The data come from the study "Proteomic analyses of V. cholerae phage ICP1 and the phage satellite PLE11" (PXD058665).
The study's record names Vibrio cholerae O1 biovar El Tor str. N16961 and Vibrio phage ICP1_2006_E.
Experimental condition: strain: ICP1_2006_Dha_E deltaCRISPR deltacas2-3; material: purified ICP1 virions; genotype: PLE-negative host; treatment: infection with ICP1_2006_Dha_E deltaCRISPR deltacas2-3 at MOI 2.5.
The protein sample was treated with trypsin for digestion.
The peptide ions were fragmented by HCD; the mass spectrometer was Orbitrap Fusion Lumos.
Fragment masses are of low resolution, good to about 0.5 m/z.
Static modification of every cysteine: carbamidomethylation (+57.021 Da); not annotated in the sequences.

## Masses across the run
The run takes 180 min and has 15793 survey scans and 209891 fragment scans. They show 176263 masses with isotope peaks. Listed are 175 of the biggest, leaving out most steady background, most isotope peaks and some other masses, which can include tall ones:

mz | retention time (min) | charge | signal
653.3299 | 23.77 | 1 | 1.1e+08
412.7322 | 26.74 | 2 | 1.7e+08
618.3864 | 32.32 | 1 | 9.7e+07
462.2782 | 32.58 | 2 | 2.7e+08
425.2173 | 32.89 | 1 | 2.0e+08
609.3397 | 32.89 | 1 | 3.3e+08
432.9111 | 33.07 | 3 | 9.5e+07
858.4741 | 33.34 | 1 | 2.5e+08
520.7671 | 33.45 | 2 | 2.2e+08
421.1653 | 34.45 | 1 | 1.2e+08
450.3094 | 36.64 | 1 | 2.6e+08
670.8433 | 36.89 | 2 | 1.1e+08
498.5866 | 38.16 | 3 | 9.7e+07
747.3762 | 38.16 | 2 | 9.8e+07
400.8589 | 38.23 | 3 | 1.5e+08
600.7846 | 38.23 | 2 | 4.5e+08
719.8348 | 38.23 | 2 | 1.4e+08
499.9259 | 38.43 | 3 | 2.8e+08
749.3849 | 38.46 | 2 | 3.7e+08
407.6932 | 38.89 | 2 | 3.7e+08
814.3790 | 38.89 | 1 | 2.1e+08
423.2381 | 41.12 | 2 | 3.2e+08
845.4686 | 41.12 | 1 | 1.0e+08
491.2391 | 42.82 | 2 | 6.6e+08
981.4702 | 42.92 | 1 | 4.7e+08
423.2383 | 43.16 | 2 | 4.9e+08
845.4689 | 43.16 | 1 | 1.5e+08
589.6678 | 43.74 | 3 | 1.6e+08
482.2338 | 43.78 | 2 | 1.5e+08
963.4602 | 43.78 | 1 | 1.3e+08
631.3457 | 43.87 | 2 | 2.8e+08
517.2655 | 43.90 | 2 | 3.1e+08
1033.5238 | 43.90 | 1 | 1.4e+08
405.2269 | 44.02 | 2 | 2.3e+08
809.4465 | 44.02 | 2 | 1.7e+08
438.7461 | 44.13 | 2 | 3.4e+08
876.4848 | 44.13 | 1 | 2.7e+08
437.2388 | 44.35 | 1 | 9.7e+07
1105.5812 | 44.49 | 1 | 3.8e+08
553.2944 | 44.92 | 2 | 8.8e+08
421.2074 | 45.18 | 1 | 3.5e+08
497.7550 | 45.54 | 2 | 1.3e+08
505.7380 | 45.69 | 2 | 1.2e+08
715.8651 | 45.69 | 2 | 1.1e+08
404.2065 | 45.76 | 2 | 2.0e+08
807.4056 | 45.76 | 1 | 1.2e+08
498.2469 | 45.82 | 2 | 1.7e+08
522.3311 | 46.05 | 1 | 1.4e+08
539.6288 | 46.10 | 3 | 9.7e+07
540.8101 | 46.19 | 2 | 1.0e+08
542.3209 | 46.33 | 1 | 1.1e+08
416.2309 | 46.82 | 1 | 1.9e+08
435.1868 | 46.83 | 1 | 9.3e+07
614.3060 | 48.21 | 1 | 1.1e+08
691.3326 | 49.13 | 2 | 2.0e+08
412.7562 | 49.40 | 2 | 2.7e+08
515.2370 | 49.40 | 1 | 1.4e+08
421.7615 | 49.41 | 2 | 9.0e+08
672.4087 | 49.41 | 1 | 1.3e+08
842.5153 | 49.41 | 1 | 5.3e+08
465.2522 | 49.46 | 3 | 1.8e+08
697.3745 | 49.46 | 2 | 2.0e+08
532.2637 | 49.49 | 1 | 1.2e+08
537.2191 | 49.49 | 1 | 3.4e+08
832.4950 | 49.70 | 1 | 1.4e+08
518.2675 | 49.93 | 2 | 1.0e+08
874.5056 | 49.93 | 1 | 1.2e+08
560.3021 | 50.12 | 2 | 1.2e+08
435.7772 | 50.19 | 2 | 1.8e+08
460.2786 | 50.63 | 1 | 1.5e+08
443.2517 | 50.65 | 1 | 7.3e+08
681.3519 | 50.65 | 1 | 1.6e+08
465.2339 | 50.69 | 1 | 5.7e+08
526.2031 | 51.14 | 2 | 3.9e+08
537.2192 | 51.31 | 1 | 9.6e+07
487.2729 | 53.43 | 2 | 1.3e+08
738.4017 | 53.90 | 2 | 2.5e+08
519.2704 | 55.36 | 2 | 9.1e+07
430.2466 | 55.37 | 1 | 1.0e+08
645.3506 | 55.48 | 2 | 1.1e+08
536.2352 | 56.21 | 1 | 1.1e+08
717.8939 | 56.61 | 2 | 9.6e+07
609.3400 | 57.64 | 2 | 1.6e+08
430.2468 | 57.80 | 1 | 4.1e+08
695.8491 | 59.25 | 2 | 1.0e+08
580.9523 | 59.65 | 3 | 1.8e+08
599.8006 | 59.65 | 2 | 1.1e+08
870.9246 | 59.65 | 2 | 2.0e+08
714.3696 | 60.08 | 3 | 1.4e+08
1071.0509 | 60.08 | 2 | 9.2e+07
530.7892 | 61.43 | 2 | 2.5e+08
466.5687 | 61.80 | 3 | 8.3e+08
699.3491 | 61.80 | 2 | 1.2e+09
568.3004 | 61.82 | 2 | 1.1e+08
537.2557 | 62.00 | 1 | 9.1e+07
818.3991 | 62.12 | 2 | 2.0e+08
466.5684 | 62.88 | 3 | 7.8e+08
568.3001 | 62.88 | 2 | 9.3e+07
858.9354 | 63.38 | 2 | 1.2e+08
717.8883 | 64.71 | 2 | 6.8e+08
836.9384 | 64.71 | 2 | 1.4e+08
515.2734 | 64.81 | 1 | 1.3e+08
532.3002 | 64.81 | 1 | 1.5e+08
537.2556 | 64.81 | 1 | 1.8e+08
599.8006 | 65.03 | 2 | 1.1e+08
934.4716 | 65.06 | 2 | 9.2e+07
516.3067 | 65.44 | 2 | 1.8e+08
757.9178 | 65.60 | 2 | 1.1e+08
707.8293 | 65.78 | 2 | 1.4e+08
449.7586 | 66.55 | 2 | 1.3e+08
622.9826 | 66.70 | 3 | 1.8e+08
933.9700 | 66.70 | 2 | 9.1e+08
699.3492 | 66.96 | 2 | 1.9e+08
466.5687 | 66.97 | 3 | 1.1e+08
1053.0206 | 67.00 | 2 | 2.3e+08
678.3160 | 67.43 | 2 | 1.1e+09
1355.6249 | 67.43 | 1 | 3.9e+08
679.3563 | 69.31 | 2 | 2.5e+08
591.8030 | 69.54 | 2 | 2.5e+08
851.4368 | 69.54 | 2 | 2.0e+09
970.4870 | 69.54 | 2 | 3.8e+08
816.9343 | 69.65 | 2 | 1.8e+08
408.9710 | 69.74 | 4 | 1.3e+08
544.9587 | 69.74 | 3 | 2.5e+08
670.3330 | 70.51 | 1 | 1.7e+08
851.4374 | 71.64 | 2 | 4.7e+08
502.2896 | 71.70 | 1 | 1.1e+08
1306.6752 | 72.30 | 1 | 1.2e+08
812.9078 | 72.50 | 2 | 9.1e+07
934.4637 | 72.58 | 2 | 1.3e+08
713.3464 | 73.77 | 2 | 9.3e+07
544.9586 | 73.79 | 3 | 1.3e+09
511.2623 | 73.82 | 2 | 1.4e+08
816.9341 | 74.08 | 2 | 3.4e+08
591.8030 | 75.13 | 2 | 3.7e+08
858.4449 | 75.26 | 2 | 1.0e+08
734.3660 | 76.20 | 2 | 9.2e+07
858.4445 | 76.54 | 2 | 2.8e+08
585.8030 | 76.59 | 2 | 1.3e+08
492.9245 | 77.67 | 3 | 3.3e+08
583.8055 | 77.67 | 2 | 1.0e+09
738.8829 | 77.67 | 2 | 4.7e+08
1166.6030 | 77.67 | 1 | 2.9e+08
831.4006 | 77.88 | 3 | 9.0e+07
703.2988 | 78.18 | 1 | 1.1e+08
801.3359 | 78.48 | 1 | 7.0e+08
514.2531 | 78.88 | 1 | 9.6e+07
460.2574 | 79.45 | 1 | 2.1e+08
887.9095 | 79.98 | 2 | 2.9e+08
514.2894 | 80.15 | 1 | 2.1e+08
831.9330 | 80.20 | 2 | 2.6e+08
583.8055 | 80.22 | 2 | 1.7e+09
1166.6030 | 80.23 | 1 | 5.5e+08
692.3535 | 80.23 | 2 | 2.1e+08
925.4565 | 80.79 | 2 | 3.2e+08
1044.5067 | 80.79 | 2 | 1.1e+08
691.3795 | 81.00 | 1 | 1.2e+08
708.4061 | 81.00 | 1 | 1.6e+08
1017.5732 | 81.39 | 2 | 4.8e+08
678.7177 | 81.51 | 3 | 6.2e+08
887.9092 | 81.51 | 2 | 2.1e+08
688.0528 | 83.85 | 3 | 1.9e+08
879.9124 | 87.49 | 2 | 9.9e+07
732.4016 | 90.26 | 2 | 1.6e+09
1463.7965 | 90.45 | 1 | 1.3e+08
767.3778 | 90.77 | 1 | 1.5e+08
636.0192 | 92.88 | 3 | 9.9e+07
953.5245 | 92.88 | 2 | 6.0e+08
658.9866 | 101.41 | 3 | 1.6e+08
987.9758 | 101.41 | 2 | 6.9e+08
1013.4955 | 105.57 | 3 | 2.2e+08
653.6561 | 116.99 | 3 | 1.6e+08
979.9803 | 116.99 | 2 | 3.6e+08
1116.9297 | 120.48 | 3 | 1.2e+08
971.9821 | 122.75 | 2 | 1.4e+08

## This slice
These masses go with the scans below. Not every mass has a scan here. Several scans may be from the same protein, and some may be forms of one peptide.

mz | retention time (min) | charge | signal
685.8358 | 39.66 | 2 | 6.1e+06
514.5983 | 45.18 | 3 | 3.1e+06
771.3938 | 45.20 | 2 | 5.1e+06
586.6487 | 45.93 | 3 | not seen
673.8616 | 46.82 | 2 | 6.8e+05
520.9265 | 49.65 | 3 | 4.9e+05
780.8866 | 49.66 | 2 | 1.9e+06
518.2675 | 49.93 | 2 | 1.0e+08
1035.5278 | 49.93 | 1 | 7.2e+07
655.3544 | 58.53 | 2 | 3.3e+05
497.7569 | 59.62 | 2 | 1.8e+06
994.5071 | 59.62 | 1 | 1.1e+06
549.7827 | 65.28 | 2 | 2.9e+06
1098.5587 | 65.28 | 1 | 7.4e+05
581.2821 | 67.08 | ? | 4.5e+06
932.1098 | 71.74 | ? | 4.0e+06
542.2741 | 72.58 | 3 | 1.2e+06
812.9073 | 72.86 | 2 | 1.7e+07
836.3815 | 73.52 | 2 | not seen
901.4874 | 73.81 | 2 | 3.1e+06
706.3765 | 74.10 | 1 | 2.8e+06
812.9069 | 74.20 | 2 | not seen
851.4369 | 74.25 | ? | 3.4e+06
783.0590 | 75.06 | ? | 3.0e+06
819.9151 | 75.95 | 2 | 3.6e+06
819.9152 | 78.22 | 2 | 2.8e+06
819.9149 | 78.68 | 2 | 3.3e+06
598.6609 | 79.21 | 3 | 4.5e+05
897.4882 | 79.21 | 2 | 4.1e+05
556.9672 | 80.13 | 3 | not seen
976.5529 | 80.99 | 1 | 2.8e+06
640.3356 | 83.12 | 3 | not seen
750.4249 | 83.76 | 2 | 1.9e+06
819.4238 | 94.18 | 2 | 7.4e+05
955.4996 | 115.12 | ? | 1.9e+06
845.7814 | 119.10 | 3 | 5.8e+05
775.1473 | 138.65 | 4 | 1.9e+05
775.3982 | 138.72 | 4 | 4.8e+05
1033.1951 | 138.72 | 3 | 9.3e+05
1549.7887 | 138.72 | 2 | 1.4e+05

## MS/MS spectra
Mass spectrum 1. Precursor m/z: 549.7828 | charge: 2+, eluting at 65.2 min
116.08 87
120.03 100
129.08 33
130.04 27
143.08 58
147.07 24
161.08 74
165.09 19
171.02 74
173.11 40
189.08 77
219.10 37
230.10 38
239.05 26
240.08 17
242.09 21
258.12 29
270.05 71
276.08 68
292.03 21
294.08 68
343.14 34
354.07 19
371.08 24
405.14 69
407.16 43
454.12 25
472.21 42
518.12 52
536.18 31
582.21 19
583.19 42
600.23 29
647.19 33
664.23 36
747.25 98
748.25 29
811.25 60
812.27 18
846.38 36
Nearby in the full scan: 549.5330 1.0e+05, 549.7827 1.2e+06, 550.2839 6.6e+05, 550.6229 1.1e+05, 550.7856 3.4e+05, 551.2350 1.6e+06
Interpretation: STVFQELM[+15.9949]K - confident
Assignments: immonium F (120.03); b2 (189.08); b2-18 (171.02); a2 (161.08); b3-18 (270.05); y2-18 (276.08); y2 (294.08); y6 (811.25); y3 (407.16); y5 (664.23); y1-18 (129.08); y4 (536.18); y1 (147.07); y6+i (812.27)

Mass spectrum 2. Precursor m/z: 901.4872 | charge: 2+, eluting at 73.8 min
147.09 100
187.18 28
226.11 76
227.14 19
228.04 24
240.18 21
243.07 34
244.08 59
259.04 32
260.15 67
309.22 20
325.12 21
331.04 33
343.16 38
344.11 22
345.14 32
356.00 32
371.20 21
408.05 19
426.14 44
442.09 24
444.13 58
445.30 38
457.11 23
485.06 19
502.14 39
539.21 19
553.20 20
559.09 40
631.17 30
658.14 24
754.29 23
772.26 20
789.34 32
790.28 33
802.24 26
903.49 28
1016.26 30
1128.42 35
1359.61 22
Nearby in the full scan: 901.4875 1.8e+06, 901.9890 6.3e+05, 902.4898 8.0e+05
Interpretation: TDKVDVQNLSAEELLK - confident
Assignments: y1 (147.09); y2 (260.15); b4 (444.13); b4-18 (426.14); b5 (559.09); y4 (502.14); y7 (789.34); b3 (345.14); y5 (631.17); y9 (1016.26); b6 (658.14); y7-17 (772.26); y4-17 (485.06)

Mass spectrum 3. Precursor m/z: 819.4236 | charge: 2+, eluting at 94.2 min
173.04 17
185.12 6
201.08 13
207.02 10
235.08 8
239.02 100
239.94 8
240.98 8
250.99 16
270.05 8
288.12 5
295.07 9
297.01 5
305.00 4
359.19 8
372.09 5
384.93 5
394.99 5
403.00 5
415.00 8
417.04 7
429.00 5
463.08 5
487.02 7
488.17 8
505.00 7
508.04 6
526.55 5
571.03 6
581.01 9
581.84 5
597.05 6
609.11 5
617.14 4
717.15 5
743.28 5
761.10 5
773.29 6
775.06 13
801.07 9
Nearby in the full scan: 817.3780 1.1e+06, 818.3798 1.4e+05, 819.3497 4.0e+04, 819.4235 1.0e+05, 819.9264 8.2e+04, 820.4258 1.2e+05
Interpretation: SLSFVDESGVEELVK - probable
Assignments: a2 (173.04); b2 (201.08); y4 (488.17); y3 (359.19); b3-18 (270.05); b4-18 (417.04); y7 (773.29); b3 (288.12); y5 (617.14)

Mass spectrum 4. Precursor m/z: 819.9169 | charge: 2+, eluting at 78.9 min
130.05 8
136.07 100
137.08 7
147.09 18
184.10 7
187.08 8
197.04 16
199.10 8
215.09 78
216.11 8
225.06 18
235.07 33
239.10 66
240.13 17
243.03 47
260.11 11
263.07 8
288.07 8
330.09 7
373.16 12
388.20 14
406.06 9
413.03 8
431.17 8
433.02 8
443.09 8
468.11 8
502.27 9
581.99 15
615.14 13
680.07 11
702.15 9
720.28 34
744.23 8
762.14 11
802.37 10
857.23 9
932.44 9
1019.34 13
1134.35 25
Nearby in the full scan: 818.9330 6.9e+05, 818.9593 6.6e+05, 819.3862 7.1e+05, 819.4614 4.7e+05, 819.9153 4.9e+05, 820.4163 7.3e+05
Interpretation: ELYVDSETGE[+14.0157]ELIK - possible / ELYVDSE[+14.0157]TGEELIK - unlikely / ELYVDSETGEE[+14.0157]LIK - unlikely
Assignments, assuming the first: immonium Y (136.07); a2 (215.09); b2 (243.03); y10 (1134.35); b2-18 (225.06); y1 (147.09); b3-18 (388.20); y9 (1019.34); y3 (373.16); y2 (260.11); y6 (702.15); y8 (932.44); b3 (406.06); y4 (502.27); y1-17 (130.05)

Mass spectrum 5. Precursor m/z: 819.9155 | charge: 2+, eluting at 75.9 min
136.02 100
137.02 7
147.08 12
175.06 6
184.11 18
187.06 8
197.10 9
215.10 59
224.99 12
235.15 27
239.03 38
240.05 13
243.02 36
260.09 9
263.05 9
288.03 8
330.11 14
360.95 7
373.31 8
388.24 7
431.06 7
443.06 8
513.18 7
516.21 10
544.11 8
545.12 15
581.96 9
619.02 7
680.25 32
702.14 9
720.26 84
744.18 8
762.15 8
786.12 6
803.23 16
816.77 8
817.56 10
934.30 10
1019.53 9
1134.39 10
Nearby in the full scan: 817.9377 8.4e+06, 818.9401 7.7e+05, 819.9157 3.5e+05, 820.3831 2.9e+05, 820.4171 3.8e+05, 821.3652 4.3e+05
Interpretation: ELYVDSETGEE[+14.0157]LIK - likely / ELYVDSETGE[+14.0157]ELIK - unlikely
Assignments, assuming the first: immonium Y (136.02); a2 (215.10); b2 (243.02); y7 (803.23); b2-18 (224.99); y1 (147.08); y4 (516.21); y10 (1134.39); y2 (260.09); y6 (702.14); y9 (1019.53); y3 (373.31); b3-18 (388.24)

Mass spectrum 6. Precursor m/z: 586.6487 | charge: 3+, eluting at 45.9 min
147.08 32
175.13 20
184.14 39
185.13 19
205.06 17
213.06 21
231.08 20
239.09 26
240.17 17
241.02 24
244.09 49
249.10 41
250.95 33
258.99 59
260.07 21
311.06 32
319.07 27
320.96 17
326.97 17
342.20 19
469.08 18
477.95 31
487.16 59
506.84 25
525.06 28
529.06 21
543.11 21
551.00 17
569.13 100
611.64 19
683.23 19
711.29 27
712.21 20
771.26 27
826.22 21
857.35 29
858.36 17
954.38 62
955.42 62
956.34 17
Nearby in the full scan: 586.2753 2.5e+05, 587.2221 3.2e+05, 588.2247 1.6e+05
Interpretation: VKEEFGNPSAIRGEPK - probable
Assignments: y9 (954.38); y2 (244.09); y1 (147.08); y9(2+) (477.95); y8 (857.35); y9(3+) (319.07); y8+i (858.36)

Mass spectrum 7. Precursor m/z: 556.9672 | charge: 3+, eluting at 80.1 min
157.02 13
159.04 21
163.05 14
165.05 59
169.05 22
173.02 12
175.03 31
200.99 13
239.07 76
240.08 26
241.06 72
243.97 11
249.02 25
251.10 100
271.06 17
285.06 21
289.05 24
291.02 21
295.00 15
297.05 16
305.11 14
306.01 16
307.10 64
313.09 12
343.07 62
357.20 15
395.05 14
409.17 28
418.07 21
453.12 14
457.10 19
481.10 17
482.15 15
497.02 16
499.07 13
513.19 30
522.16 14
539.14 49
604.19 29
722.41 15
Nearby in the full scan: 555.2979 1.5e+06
Interpretation: TM[+15.9949]NITEIQSLLPHR - probable
Assignments: y1 (175.03); y3 (409.17); b2 (249.02); y6 (722.41); y4 (522.16); y1-18 or y2(2+) (157.02)

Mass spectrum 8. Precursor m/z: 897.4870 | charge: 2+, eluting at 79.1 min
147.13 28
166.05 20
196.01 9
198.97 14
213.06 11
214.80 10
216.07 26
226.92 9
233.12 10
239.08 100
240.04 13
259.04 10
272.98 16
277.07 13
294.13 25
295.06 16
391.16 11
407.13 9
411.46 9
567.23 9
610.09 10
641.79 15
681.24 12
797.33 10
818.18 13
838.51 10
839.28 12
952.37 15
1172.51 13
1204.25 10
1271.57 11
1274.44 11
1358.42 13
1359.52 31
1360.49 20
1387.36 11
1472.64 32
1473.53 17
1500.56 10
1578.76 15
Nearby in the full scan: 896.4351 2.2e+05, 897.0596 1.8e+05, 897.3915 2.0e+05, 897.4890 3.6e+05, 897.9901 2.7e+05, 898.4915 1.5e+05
Interpretation: SQGYSANLRPEALLFK - confident
Assignments: a14 (1472.64); a13 (1359.52); y1 (147.13); b2 (216.07); y2 (294.13); b3 (272.98); y14 (1578.76); b2-17 (198.97); y2-17 (277.07); y11 (1271.57); b13 (1387.36); b12 (1274.44); b14 (1500.56); y3 (407.13)

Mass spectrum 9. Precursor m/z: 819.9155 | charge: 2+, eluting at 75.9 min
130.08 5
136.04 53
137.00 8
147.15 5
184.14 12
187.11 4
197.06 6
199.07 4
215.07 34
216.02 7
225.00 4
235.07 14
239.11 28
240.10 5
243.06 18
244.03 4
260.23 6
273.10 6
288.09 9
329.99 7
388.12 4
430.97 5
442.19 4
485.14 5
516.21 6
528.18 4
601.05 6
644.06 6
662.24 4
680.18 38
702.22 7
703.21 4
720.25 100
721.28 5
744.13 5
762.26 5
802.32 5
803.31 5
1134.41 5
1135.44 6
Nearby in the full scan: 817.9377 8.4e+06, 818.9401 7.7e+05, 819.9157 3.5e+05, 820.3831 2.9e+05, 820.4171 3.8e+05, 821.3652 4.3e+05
Interpretation: ELYVDSETGEE[+14.0157]LIK - likely / ELYVDSETGE[+14.0157]ELIK - unlikely
Assignments, assuming the first: immonium Y (136.04); a2 (215.07); b2 (243.06); y6 (702.22); y4 (516.21); y2 (260.23); y10 (1134.41); b3-18 (388.12); b2-18 (225.00); y6+i (703.21)

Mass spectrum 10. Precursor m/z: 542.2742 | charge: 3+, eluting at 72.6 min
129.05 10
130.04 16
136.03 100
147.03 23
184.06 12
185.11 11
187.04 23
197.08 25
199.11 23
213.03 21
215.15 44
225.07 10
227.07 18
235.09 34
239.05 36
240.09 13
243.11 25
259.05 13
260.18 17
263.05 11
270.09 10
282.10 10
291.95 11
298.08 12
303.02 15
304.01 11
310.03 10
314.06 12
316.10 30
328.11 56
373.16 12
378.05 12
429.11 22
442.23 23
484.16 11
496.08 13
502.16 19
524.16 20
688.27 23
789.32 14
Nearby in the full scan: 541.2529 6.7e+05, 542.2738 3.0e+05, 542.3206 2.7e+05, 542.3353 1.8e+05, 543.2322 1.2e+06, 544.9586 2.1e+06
Interpretation: ELYVDSETGEELIK - confident
Assignments: immonium Y (136.03); a2 (215.15); y5(2+) (316.10); b2 or y2-17 (243.11); y3(2+) (187.04); y6 (688.27); y1 (147.03); y4 (502.16); y2 (260.18); y1-17 (130.04); y7 (789.32); a3 (378.05); y3 (373.16); b2-18 (225.07); y1-18 (129.05)

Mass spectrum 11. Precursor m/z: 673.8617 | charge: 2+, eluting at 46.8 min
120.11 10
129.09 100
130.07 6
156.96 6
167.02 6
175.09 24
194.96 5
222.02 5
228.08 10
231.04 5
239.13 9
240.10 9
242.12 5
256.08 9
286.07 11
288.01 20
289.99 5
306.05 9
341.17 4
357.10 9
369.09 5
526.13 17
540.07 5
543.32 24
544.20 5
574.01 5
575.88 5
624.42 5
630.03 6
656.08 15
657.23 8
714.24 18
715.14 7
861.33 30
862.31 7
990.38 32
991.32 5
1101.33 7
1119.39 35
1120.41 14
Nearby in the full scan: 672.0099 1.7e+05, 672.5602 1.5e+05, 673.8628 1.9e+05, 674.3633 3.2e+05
Interpretation: VKEEFGNPSAIR - confident
Assignments: y10 (1119.39); y9 (990.38); y8 (861.33); y1 (175.09); y5 (543.32); y2 (288.01); y7 (714.24); y5-17 (526.13); y10+i (1120.41); b2 (228.08); immonium F (120.11); b3 (357.10); y6 (657.23); y7+i (715.14); y10-18 (1101.33); y8+i (862.31); y1-18 (156.96); y11(2+) (624.42); y9+i (991.32); y5+i (544.20); y3-18 (341.17)

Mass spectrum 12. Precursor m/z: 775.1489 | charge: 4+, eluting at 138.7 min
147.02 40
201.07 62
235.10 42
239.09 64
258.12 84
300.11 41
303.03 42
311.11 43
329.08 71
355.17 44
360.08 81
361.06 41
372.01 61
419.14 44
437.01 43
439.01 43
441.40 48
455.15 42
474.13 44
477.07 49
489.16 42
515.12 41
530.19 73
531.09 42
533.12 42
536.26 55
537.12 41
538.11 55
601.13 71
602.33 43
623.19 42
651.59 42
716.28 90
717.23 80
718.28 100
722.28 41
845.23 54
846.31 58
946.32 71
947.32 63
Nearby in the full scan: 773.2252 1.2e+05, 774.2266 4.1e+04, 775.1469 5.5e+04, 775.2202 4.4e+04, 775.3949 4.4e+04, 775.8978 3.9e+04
Interpretation: GAEAAANDFEALANVHSLVVTATEDAGLGGVK - probable
Assignments: y8 (716.28); y4 (360.08); y6 (530.19); b4 (329.08); y7 (601.13); y10 (946.32); y9 (845.23); y5-18 (455.15); y19(3+) (623.19); y3 (303.03); y1 (147.02)

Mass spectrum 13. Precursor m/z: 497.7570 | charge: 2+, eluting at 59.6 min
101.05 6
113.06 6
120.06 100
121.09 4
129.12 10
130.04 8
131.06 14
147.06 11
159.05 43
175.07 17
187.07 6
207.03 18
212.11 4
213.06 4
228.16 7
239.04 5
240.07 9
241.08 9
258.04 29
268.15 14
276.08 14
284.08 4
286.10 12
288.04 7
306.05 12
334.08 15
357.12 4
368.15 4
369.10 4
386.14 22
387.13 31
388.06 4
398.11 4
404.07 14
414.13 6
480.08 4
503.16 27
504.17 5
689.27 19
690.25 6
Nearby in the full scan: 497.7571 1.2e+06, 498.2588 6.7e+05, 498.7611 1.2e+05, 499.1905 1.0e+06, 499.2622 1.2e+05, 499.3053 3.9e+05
Interpretation: ASFWVQEK - confident
Assignments: immonium F (120.06); immonium W (159.05); y3-17 (387.13); y2-18 (258.04); y4 (503.16); y3-18 (386.14); y5 (689.27); y3 (404.07); a2 (131.06); y2 (276.08); b3 (306.05); y1 (147.06); y1-18 (129.12); b3-18 (288.04); y5+i (690.25); y4+i (504.17); y3-17+i (388.06)

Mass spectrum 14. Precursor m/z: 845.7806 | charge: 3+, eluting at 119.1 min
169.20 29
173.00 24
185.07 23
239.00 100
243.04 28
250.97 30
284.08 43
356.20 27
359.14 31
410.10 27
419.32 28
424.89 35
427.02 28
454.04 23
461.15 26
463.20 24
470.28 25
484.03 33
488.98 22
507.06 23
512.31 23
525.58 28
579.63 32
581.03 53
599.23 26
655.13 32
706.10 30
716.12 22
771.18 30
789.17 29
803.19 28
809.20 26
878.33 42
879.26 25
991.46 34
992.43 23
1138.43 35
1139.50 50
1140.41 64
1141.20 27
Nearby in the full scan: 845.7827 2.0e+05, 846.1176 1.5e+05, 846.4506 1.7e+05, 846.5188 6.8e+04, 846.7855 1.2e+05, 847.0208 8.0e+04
Interpretation: no reliable match

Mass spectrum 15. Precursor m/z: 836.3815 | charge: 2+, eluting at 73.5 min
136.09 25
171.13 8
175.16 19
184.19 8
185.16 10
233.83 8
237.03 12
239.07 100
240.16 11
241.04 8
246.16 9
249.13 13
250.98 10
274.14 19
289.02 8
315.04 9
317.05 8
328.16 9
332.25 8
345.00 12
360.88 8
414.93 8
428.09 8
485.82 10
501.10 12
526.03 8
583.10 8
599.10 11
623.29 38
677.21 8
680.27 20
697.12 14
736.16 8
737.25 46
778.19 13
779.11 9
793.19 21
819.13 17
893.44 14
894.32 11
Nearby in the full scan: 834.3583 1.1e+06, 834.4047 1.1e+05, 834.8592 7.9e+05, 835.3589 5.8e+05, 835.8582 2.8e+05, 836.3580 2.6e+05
Interpretation: YLNDCIDSGWVSSR - possible
Assignments: y1 (175.16); y8 (893.44); y7 (778.19); a2 (249.13); y3-17 (332.25)

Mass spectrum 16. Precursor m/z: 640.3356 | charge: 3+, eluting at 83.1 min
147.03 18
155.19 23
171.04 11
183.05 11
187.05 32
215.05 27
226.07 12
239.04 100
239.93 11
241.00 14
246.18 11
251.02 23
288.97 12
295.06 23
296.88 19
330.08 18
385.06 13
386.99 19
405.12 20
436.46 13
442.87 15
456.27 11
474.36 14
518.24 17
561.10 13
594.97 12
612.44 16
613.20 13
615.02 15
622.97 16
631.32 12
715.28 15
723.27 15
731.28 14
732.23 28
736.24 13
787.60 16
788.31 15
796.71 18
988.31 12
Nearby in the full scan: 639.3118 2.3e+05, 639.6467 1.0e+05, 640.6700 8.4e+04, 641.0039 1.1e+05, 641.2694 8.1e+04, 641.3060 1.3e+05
Interpretation: AM[+15.9949]SAAQDKIEALEAEVVK - probable
Assignments: y1 (147.03); y7 (787.60); b14(2+) (723.27); b15(2+) (788.31); y4 (474.36); y2 (246.18); y4-18 (456.27)

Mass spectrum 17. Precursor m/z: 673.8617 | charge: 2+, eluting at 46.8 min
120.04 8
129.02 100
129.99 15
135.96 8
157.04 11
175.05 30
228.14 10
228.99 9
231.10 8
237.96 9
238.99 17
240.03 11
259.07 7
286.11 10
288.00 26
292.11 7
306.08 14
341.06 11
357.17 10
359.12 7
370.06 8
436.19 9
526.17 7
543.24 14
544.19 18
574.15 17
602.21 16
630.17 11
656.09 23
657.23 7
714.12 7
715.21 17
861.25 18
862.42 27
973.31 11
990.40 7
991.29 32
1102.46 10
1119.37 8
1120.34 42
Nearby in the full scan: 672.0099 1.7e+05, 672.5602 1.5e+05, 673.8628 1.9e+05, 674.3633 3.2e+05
Same precursor as scan 11 and at about the same time. Shared peaks include scan 11's b2, b3, y1, y2, y5, y8, y9 and y10.
Interpretation: VKEEFGNPSAIR - confident
Assignments: y1 (175.05); y2 (288.00); y8 (861.25); y5 (543.24); y1-18 (157.04); b3 (357.17); y10-17 (1102.46); b2 (228.14); y10 (1119.37); immonium F (120.04); y5-17 (526.17); y9 (990.40); y3 (359.12)

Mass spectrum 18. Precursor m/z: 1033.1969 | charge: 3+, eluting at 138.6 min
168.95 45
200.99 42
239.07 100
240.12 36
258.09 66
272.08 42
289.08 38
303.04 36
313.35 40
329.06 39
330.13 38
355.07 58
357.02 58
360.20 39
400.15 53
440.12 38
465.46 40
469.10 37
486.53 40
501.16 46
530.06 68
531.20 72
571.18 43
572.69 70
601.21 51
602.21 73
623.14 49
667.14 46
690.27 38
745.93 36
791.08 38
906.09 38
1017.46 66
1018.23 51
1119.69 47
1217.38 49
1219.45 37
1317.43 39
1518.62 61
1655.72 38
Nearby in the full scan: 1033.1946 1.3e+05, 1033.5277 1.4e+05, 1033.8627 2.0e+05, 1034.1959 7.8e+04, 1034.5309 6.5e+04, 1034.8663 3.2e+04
Same neutral mass as scan 12, in a different charge state and at about the same time. The peaks in common include scan 12's b4, y3, y4, y6, y7 and y19(3+).
Interpretation: GAEAAANDFEALANVHSLVVTATEDAGLGGVK - probable
Assignments: y6 (530.06); y11 (1017.46); b3 (258.09); b5 (400.15); y7 (601.21); y19(3+) (623.14); y13 (1217.38); b4 (329.06); y4 (360.20); b16(2+) (791.08); y3 (303.04)

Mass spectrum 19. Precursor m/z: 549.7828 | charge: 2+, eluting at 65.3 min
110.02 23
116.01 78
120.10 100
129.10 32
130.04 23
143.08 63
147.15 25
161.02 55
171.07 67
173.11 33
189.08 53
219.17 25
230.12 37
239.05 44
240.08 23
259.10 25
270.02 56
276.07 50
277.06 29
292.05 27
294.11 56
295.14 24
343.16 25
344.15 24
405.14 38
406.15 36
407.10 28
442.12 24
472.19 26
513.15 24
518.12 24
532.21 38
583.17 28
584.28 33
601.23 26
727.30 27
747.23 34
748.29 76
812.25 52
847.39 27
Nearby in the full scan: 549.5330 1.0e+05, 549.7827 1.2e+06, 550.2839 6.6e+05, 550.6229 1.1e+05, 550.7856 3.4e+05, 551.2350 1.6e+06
Same precursor as scan 1 and at about the same time. Recurring here: that scan's b2, y1 and y2.
Interpretation: STVFQELM[+15.9949]K - confident
Assignments: immonium F (120.10); b2-18 (171.07); y2 (294.11); b3-18 (270.02); a2 (161.02); b2 (189.08); y2-18 (276.07); y1-18 (129.10); y1 (147.15)

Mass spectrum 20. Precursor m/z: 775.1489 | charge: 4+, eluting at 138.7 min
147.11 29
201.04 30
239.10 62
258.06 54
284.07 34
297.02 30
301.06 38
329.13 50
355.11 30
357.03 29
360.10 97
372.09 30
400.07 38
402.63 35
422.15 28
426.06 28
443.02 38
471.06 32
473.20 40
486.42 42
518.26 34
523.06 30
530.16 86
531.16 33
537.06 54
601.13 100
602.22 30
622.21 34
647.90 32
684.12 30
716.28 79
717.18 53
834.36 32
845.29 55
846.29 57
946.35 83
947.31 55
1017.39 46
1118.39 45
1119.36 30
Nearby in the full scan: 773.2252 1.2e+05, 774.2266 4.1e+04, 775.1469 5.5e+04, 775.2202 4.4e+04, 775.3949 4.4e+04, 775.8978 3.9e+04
The same precursor as scan 12 and at about the same time. Shared peaks include that scan's b4, y1, y4, y6, y7, y8, y9 and y10.
Interpretation: GAEAAANDFEALANVHSLVVTATEDAGLGGVK - probable
Assignments: y7 (601.13); y4 (360.10); y6 (530.16); y10 (946.35); y8 (716.28); y10+i (947.31); y9 (845.29); b3 (258.06); b4 (329.13); y11 (1017.39); y12 (1118.39); y5 (473.20); b5 (400.07); y7(2+) or a4 (301.06); y6+i (531.16); b6 (471.06); y12+i (1119.36); y7+i (602.22); y1 (147.11)

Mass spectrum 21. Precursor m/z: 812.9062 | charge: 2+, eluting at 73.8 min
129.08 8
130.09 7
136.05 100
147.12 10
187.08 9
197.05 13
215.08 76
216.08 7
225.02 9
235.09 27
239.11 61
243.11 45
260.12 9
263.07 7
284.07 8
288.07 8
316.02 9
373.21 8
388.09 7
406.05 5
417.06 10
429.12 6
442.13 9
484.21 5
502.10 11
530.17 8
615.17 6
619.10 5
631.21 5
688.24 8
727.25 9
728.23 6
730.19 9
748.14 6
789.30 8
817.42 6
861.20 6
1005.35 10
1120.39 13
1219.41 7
Same neutral mass as scan 10, at another charge. The peaks in common include scan 10's y1, y2, y3, y4, y6 and y7.
Interpretation: ELYVDSETGEELIK - confident
Assignments: immonium Y (136.05); a2 (215.08); b2 (243.11); y10 (1120.39); y4 (502.10); y1 (147.12); y9 (1005.35); b2-18 (225.02); y2 (260.12); y3 (373.21); y6 (688.24); y7 (789.30); y1-18 (129.08); b3-18 (388.09); y11 (1219.41); y13(2+) (748.14); b3 (406.05); y5 (631.21); y4-18 (484.21)

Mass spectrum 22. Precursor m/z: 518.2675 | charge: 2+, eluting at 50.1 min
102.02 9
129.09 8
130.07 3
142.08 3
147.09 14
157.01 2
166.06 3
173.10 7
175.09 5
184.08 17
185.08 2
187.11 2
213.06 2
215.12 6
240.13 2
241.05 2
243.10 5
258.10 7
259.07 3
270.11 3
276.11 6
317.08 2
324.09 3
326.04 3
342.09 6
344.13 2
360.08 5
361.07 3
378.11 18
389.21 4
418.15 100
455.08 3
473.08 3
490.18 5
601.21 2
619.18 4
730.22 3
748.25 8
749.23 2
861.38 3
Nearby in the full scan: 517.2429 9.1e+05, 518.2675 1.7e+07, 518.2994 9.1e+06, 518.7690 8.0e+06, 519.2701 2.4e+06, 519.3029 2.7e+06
Interpretation: SSLEETLEK - confident
Assignments: y1 (147.09); y6 (748.25); y1-18 (129.09); y2-18 (258.10); y2 (276.11); y4 (490.18); b2 (175.09); y3 (389.21); y6-18 (730.22); b3-18 (270.11); y5-18 (601.21); b2-18 (157.01); y6+i (749.23)

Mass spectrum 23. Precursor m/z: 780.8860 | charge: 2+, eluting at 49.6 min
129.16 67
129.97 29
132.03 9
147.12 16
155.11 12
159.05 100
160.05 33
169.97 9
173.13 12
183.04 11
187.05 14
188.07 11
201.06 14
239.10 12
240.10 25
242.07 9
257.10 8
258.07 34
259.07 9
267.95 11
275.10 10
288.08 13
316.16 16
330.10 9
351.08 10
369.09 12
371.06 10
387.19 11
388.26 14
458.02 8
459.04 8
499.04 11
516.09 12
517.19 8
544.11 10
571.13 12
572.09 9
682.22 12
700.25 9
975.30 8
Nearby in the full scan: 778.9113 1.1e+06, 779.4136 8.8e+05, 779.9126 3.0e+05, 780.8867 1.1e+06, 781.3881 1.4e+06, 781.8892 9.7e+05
Interpretation: EAWEAEKEAELQK - confident
Assignments: immonium W (159.05); y1-18 (129.16); y2-17 (258.07); y1 (147.12); b2 (201.06); y3 (388.26); a2 (173.13); b4 (516.09); b3-18 (369.09); b2-18 (183.04); b3 (387.19); y2 (275.10); y2-18 (257.10)

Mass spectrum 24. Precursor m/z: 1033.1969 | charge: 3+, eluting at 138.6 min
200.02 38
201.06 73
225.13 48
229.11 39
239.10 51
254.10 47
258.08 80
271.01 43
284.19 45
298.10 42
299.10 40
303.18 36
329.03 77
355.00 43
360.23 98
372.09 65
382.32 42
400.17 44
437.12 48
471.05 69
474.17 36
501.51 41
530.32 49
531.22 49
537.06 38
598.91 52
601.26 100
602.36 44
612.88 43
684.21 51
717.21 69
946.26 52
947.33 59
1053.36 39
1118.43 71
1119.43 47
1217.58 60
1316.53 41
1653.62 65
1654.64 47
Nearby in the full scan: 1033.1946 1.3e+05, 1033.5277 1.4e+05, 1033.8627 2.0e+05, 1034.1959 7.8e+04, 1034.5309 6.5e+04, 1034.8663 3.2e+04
The same precursor as scan 18 and at about the same time. Recurring here: that scan's b3, b4, b5, y3, y4, y6, y7 and y13.
Interpretation: GAEAAANDFEALANVHSLVVTATEDAGLGGVK - probable
Assignments: y7 (601.26); y4 (360.23); b3 (258.08); b4 (329.03); y12 (1118.43); b6 (471.05); y17 (1653.62); y13 (1217.58); y10 (946.26); y6 (530.32); y12+i (1119.43); y17+i (1654.64); b5 (400.17); y7+i (602.36); y14 (1316.53); y3 (303.18)

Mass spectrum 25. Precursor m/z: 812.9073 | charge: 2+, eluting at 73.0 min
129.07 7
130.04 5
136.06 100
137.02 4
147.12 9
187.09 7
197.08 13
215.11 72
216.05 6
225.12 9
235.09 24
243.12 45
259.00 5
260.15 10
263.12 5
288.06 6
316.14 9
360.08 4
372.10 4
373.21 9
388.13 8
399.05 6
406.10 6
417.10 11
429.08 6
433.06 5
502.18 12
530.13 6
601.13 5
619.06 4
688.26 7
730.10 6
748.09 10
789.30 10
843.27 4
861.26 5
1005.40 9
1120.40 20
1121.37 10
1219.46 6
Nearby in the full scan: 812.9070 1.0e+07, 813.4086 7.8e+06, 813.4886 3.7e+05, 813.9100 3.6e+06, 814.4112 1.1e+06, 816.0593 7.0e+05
The same neutral mass as scan 10, at another charge and at about the same time. The peaks in common include scan 10's y1, y2, y3, y4, y6 and y7.
Interpretation: ELYVDSETGEELIK - confident
Assignments: immonium Y (136.06); a2 (215.11); b2 (243.12); y10 (1120.40); y4 (502.18); y10+i (1121.37); y7 (789.30); y2 (260.15); y13(2+) (748.09); b2-18 (225.12); y1 (147.12); y9 (1005.40); y3 (373.21); b3-18 (388.13); y1-18 (129.07); y6 (688.26); y11 (1219.46); b3 (406.10)

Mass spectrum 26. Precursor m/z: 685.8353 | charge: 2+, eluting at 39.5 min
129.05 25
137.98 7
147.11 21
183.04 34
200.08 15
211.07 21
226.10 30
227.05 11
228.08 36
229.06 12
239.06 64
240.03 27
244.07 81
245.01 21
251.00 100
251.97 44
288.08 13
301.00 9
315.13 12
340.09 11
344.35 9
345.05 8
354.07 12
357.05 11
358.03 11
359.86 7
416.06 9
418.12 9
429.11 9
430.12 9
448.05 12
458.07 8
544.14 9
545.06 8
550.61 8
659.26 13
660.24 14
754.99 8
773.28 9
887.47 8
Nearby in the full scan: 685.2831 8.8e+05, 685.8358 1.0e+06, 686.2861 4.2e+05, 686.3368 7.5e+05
Interpretation: LNEQNLDDNAPK - confident
Assignments: y2 (244.07); b2 (228.08); y2-18 (226.10); y1-18 (129.05); y1 (147.11); b2-17 (211.07); a2 (200.08); y6 (659.26); y3 (315.13); b3-17 (340.09); b3 (357.05); y5 (544.14); y4 (429.11)

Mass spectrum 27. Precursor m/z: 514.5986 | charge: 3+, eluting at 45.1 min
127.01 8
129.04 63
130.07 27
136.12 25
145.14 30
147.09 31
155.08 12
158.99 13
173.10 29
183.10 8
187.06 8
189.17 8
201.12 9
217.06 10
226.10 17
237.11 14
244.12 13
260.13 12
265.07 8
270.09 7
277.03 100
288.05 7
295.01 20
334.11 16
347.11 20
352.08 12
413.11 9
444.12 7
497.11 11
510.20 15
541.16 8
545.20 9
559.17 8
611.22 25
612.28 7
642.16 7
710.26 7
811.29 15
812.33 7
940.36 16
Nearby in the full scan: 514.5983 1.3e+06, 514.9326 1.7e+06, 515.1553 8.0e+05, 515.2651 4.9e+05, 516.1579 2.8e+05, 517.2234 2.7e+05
Interpretation: ATDADKETVTYSIK - confident
Assignments: y1-18 (129.04); y1 (147.09); b2 (173.10); y5 (611.22); immonium Y (136.12); y3 (347.11); y8 (940.36); y7 (811.29); y4 (510.20); y2 (260.13); b2-18 (155.08); y5+i (612.28); y6 (710.26); y7+i (812.33); b3-18 (270.09); b12(2+) (642.16); b3 (288.05)

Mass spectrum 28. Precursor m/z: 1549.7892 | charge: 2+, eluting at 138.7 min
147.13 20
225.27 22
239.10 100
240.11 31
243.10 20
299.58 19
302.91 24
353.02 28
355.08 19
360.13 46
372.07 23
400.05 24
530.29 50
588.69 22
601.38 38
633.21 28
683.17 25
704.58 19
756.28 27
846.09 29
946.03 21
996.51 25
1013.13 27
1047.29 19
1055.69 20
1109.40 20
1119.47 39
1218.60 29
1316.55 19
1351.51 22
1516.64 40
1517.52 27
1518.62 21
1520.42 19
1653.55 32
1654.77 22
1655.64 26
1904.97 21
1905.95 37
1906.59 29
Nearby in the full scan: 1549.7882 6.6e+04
Interpretation: GAEAAANDFEALANVHSLVVTATEDAGLGGVK picked at isotope +1 - probable
Assignments: y6 (530.29); y4 (360.13); y16 (1516.64); y7 (601.38); y17 (1653.55); y16+i (1517.52); b8-17 (683.17); y3 (302.91); b5 (400.05); a5 (372.07); y1 (147.13); y14 (1316.55); b11 (1047.29)

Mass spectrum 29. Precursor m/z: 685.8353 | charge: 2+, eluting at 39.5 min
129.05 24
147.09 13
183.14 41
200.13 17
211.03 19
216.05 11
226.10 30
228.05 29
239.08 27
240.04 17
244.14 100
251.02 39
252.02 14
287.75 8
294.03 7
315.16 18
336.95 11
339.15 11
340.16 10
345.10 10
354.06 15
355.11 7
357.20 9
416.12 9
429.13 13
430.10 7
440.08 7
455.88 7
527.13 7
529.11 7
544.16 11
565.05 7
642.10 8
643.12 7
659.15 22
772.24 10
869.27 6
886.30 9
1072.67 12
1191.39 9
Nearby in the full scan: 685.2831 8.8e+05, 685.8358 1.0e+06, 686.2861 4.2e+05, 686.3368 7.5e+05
Same precursor as scan 26 and at about the same time. Shared peaks include scan 26's b2, b3, y1, y2, y3, y4, y5 and y6.
Interpretation: LNEQNLDDNAPK - confident
Assignments: y2 (244.14); y2-18 (226.10); b2 (228.05); y1-18 (129.05); y6 (659.15); b2-17 (211.03); y3 (315.16); a2 (200.13); y1 (147.09); y4 (429.13); b3-18 (339.15); y5 (544.16); y7 (772.24); b3 (357.20); y8 (886.30); y6-17 (642.10); y5-17 (527.13); y8-17 (869.27)

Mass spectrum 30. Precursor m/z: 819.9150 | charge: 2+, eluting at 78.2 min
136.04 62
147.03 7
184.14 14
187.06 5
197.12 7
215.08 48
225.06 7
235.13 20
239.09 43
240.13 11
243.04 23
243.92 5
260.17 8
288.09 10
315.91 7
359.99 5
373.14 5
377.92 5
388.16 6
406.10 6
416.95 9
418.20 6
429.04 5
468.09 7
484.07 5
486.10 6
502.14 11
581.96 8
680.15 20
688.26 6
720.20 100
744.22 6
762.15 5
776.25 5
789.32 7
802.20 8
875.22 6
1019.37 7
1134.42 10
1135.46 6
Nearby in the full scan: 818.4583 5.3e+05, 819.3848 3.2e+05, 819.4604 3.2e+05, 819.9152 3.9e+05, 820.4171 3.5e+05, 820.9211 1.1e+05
Against scan 10, this peptide measures about 14.01 Da heavier. The peaks in common include scan 10's y1, y2, y3, y4, y6 and y7.
Interpretation: ELYVDSE[+14.0157]TGEELIK - likely / ELYVD[+14.0157]SETGEELIK - unlikely
Assignments, assuming the first: immonium Y (136.04); a2 (215.08); b2 (243.04); y4 (502.14); y10 (1134.42); y2 (260.17); y9 (1019.37); y7 (789.32); b2-18 (225.06); y1 (147.03); y10+i (1135.46); b3 (406.10); b3-18 (388.16); y6 (688.26); y3 (373.14)

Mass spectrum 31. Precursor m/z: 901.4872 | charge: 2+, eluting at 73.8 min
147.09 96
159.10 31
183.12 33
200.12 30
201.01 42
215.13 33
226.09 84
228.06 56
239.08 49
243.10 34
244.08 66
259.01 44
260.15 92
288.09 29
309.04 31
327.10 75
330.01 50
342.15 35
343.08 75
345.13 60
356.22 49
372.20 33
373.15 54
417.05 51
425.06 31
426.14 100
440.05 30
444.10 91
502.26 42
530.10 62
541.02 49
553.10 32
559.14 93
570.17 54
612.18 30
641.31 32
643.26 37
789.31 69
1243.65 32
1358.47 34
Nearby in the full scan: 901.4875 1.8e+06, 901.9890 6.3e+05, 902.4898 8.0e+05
Same precursor as scan 2 and at about the same time. The peaks in common include that scan's b3, b4, b5, y1, y2, y4 and y7.
Interpretation: TDKVDVQNLSAEELLK - confident
Assignments: b4-18 (426.14); y1 (147.09); b5 (559.14); y2 (260.15); b4 (444.10); b3-18 (327.10); y7 (789.31); b3 (345.13); y3 (373.15); y4 (502.26); y12 (1358.47); y11 (1243.65); b2-17 (200.12)

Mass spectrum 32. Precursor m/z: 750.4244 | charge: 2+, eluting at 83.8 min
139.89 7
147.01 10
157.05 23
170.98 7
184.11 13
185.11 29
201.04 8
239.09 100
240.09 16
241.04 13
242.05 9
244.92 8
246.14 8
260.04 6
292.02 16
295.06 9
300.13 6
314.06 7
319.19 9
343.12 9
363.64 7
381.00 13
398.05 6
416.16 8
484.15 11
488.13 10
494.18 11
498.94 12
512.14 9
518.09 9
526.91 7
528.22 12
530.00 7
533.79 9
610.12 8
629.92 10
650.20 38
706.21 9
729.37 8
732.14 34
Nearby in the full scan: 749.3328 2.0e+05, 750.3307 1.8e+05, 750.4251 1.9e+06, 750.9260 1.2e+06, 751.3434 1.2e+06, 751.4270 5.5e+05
Interpretation: ALIGAEDTVAAELVK - confident
Assignments: b2 (185.11); a2 (157.05); y1 (147.01); y4 (488.13); y2 (246.14); y7 (729.37); a5 (398.05)

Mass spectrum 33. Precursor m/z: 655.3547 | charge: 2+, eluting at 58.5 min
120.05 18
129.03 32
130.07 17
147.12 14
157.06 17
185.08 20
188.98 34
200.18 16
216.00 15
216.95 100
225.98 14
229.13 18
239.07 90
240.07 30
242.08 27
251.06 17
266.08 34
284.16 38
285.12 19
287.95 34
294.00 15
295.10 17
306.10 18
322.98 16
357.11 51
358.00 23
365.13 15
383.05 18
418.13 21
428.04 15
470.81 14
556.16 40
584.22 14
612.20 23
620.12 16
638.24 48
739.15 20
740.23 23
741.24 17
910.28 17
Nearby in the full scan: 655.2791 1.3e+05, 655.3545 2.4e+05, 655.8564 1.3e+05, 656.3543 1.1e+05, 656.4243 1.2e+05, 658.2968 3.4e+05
Interpretation: SELAGLPMQVHK - confident
Assignments: b2 (216.95); y2 (284.16); y2-18 (266.08); a2 (188.98); y1-18 (129.03); y6 (739.15); y3 or b4-18 (383.05); b9-17 (910.28); y3-18 (365.13); y1 (147.12)

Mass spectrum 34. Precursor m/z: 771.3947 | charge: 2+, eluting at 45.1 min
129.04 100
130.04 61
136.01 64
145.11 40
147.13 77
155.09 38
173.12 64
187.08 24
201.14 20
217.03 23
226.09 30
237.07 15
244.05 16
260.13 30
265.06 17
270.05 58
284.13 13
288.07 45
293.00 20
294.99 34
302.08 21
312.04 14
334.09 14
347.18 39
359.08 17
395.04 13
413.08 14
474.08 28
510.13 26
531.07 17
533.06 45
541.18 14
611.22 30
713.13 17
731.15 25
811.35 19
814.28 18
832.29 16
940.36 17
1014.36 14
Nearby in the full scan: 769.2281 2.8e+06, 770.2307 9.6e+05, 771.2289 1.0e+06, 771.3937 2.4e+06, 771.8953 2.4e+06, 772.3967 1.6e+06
The same neutral mass as scan 27, in a different charge state and at about the same time. Shared peaks include scan 27's b3, y1, y2, y3, y4, y5, y7 and y8.
Interpretation: ATDADKETVTYSIK - confident
Assignments: y1-18 (129.04); y1 (147.13); b2 (173.12); immonium Y (136.01); b3-18 (270.05); b3 (288.07); a2 (145.11); y3 (347.18); b2-18 (155.09); y2 (260.13); y5 (611.22); b5 (474.08); y4 (510.13); b7 (731.15); y7 (811.35); b8-18 (814.28); b4 (359.08); y8 (940.36); b8 (832.29); b10-18 (1014.36)

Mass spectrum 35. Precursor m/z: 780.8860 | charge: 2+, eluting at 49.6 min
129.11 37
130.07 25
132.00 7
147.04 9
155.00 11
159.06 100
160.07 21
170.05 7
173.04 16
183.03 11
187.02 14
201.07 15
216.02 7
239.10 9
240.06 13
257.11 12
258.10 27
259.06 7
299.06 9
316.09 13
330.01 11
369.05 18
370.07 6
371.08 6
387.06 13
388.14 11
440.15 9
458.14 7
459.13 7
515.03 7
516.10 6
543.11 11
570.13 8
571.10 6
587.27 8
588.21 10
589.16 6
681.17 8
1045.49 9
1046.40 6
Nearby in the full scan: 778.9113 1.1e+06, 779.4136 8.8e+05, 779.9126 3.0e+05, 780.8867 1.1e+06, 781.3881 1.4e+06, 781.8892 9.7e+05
Same precursor as scan 23 and at about the same time. The peaks in common include scan 23's b2, b3, y1 and y3.
Interpretation: EAWEAEKEAELQK - confident
Assignments: immonium W (159.06); y1-18 (129.11); y2-17 (258.10); b3-18 (369.05); a2 (173.04); b2 (201.07); b3 (387.06); y2-18 (257.11); y3 (388.14); b2-18 (183.03); y5 (588.21); y1 (147.04); y9 (1045.49); b5 (587.27); b3-18+i (370.07); y9+i (1046.40)

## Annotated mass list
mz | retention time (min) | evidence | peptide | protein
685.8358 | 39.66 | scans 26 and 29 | LNEQNLDDNAPK | Cadherin domain-containing protein (A0AAW4KRT3)
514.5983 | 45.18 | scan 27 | ATDADKETVTYSIK | Cadherin domain-containing protein (A0AAW4KRT3)
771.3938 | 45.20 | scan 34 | ATDADKETVTYSIK | Cadherin domain-containing protein (A0AAW4KRT3)
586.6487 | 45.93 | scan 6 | VKEEFGNPSAIRGEPK | ORF124
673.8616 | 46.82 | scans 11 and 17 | VKEEFGNPSAIR | ORF124
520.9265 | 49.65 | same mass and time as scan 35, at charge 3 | EAWEAEKEAELQK | ORF124
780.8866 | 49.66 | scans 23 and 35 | EAWEAEKEAELQK | ORF124
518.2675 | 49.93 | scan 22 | SSLEETLEK | ORF124
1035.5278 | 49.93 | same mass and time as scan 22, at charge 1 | SSLEETLEK | ORF124
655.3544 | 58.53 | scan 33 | SELAGLPMQVHK | rfbE
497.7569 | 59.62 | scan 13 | ASFWVQEK | ORF124
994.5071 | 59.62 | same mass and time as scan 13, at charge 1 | ASFWVQEK | ORF124
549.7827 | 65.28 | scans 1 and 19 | STVFQELM[+15.9949]K | ORF124
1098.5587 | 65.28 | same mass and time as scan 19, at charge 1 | STVFQELM[+15.9949]K | ORF124
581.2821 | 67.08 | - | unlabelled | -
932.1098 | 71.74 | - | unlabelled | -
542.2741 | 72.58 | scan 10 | ELYVDSETGEELIK | ORF124
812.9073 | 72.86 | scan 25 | ELYVDSETGEELIK | ORF124
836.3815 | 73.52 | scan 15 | YLNDCIDSGWVSSR (uncertain) | rfbE, if the peptide is right
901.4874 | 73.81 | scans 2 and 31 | TDKVDVQNLSAEELLK | ORF124
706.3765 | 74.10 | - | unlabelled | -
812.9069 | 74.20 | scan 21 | ELYVDSETGEELIK | ORF124
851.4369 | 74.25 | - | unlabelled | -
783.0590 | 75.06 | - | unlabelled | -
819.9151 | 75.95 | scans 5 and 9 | ELYVDSETGEE[+14.0157]LIK (site uncertain) | ORF124
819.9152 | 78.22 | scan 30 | ELYVDSE[+14.0157]TGEELIK (site uncertain) | ORF124
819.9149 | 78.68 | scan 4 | ELYVDSETGE[+14.0157]ELIK (site uncertain) | ORF124
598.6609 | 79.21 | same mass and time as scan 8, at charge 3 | SQGYSANLRPEALLFK | ORF124
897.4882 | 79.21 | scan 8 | SQGYSANLRPEALLFK | ORF124
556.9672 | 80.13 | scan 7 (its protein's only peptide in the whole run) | TM[+15.9949]NITEIQSLLPHR | fabZ (rests on one peptide)
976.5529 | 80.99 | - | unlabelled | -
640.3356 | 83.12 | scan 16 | AM[+15.9949]SAAQDKIEALEAEVVK | ORF124
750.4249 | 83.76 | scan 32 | ALIGAEDTVAAELVK | ORF124
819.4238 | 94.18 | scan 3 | SLSFVDESGVEELVK | ORF124
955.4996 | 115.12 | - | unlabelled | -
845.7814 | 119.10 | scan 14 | unlabelled | -
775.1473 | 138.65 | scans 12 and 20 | GAEAAANDFEALANVHSLVVTATEDAGLGGVK | Cadherin domain-containing protein (A0AAW4KRT3)
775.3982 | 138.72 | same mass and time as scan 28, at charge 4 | GAEAAANDFEALANVHSLVVTATEDAGLGGVK picked at isotope +1 | Cadherin domain-containing protein (A0AAW4KRT3)
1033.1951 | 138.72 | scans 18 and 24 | GAEAAANDFEALANVHSLVVTATEDAGLGGVK | Cadherin domain-containing protein (A0AAW4KRT3)
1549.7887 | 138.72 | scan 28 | GAEAAANDFEALANVHSLVVTATEDAGLGGVK picked at isotope +1 | Cadherin domain-containing protein (A0AAW4KRT3)

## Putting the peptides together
- Scans 1, 2, 3, 4, 5, 6, 8, 9, 10, 11, 13, 16, 17, 19, 21, 22, 23, 25, 30, 31, 32 and 35: 12 peptides of Uncharacterized protein ORF124 (ORF124, F1D1E7, Vibrio phage ICP1). These scans cover residues 27-42, 75-83, 142-163, 202-226, 230-242, 255-302 and 310-325 of its 353 residues.
- Scans 12, 18, 20, 24, 26, 27, 28, 29 and 34: 3 peptides of Cadherin domain-containing protein (KIN13_17280, A0AAW4KRT3, Vibrio cholerae). These scans cover residues 801-814, 837-868 and 876-887 of its 2251 residues.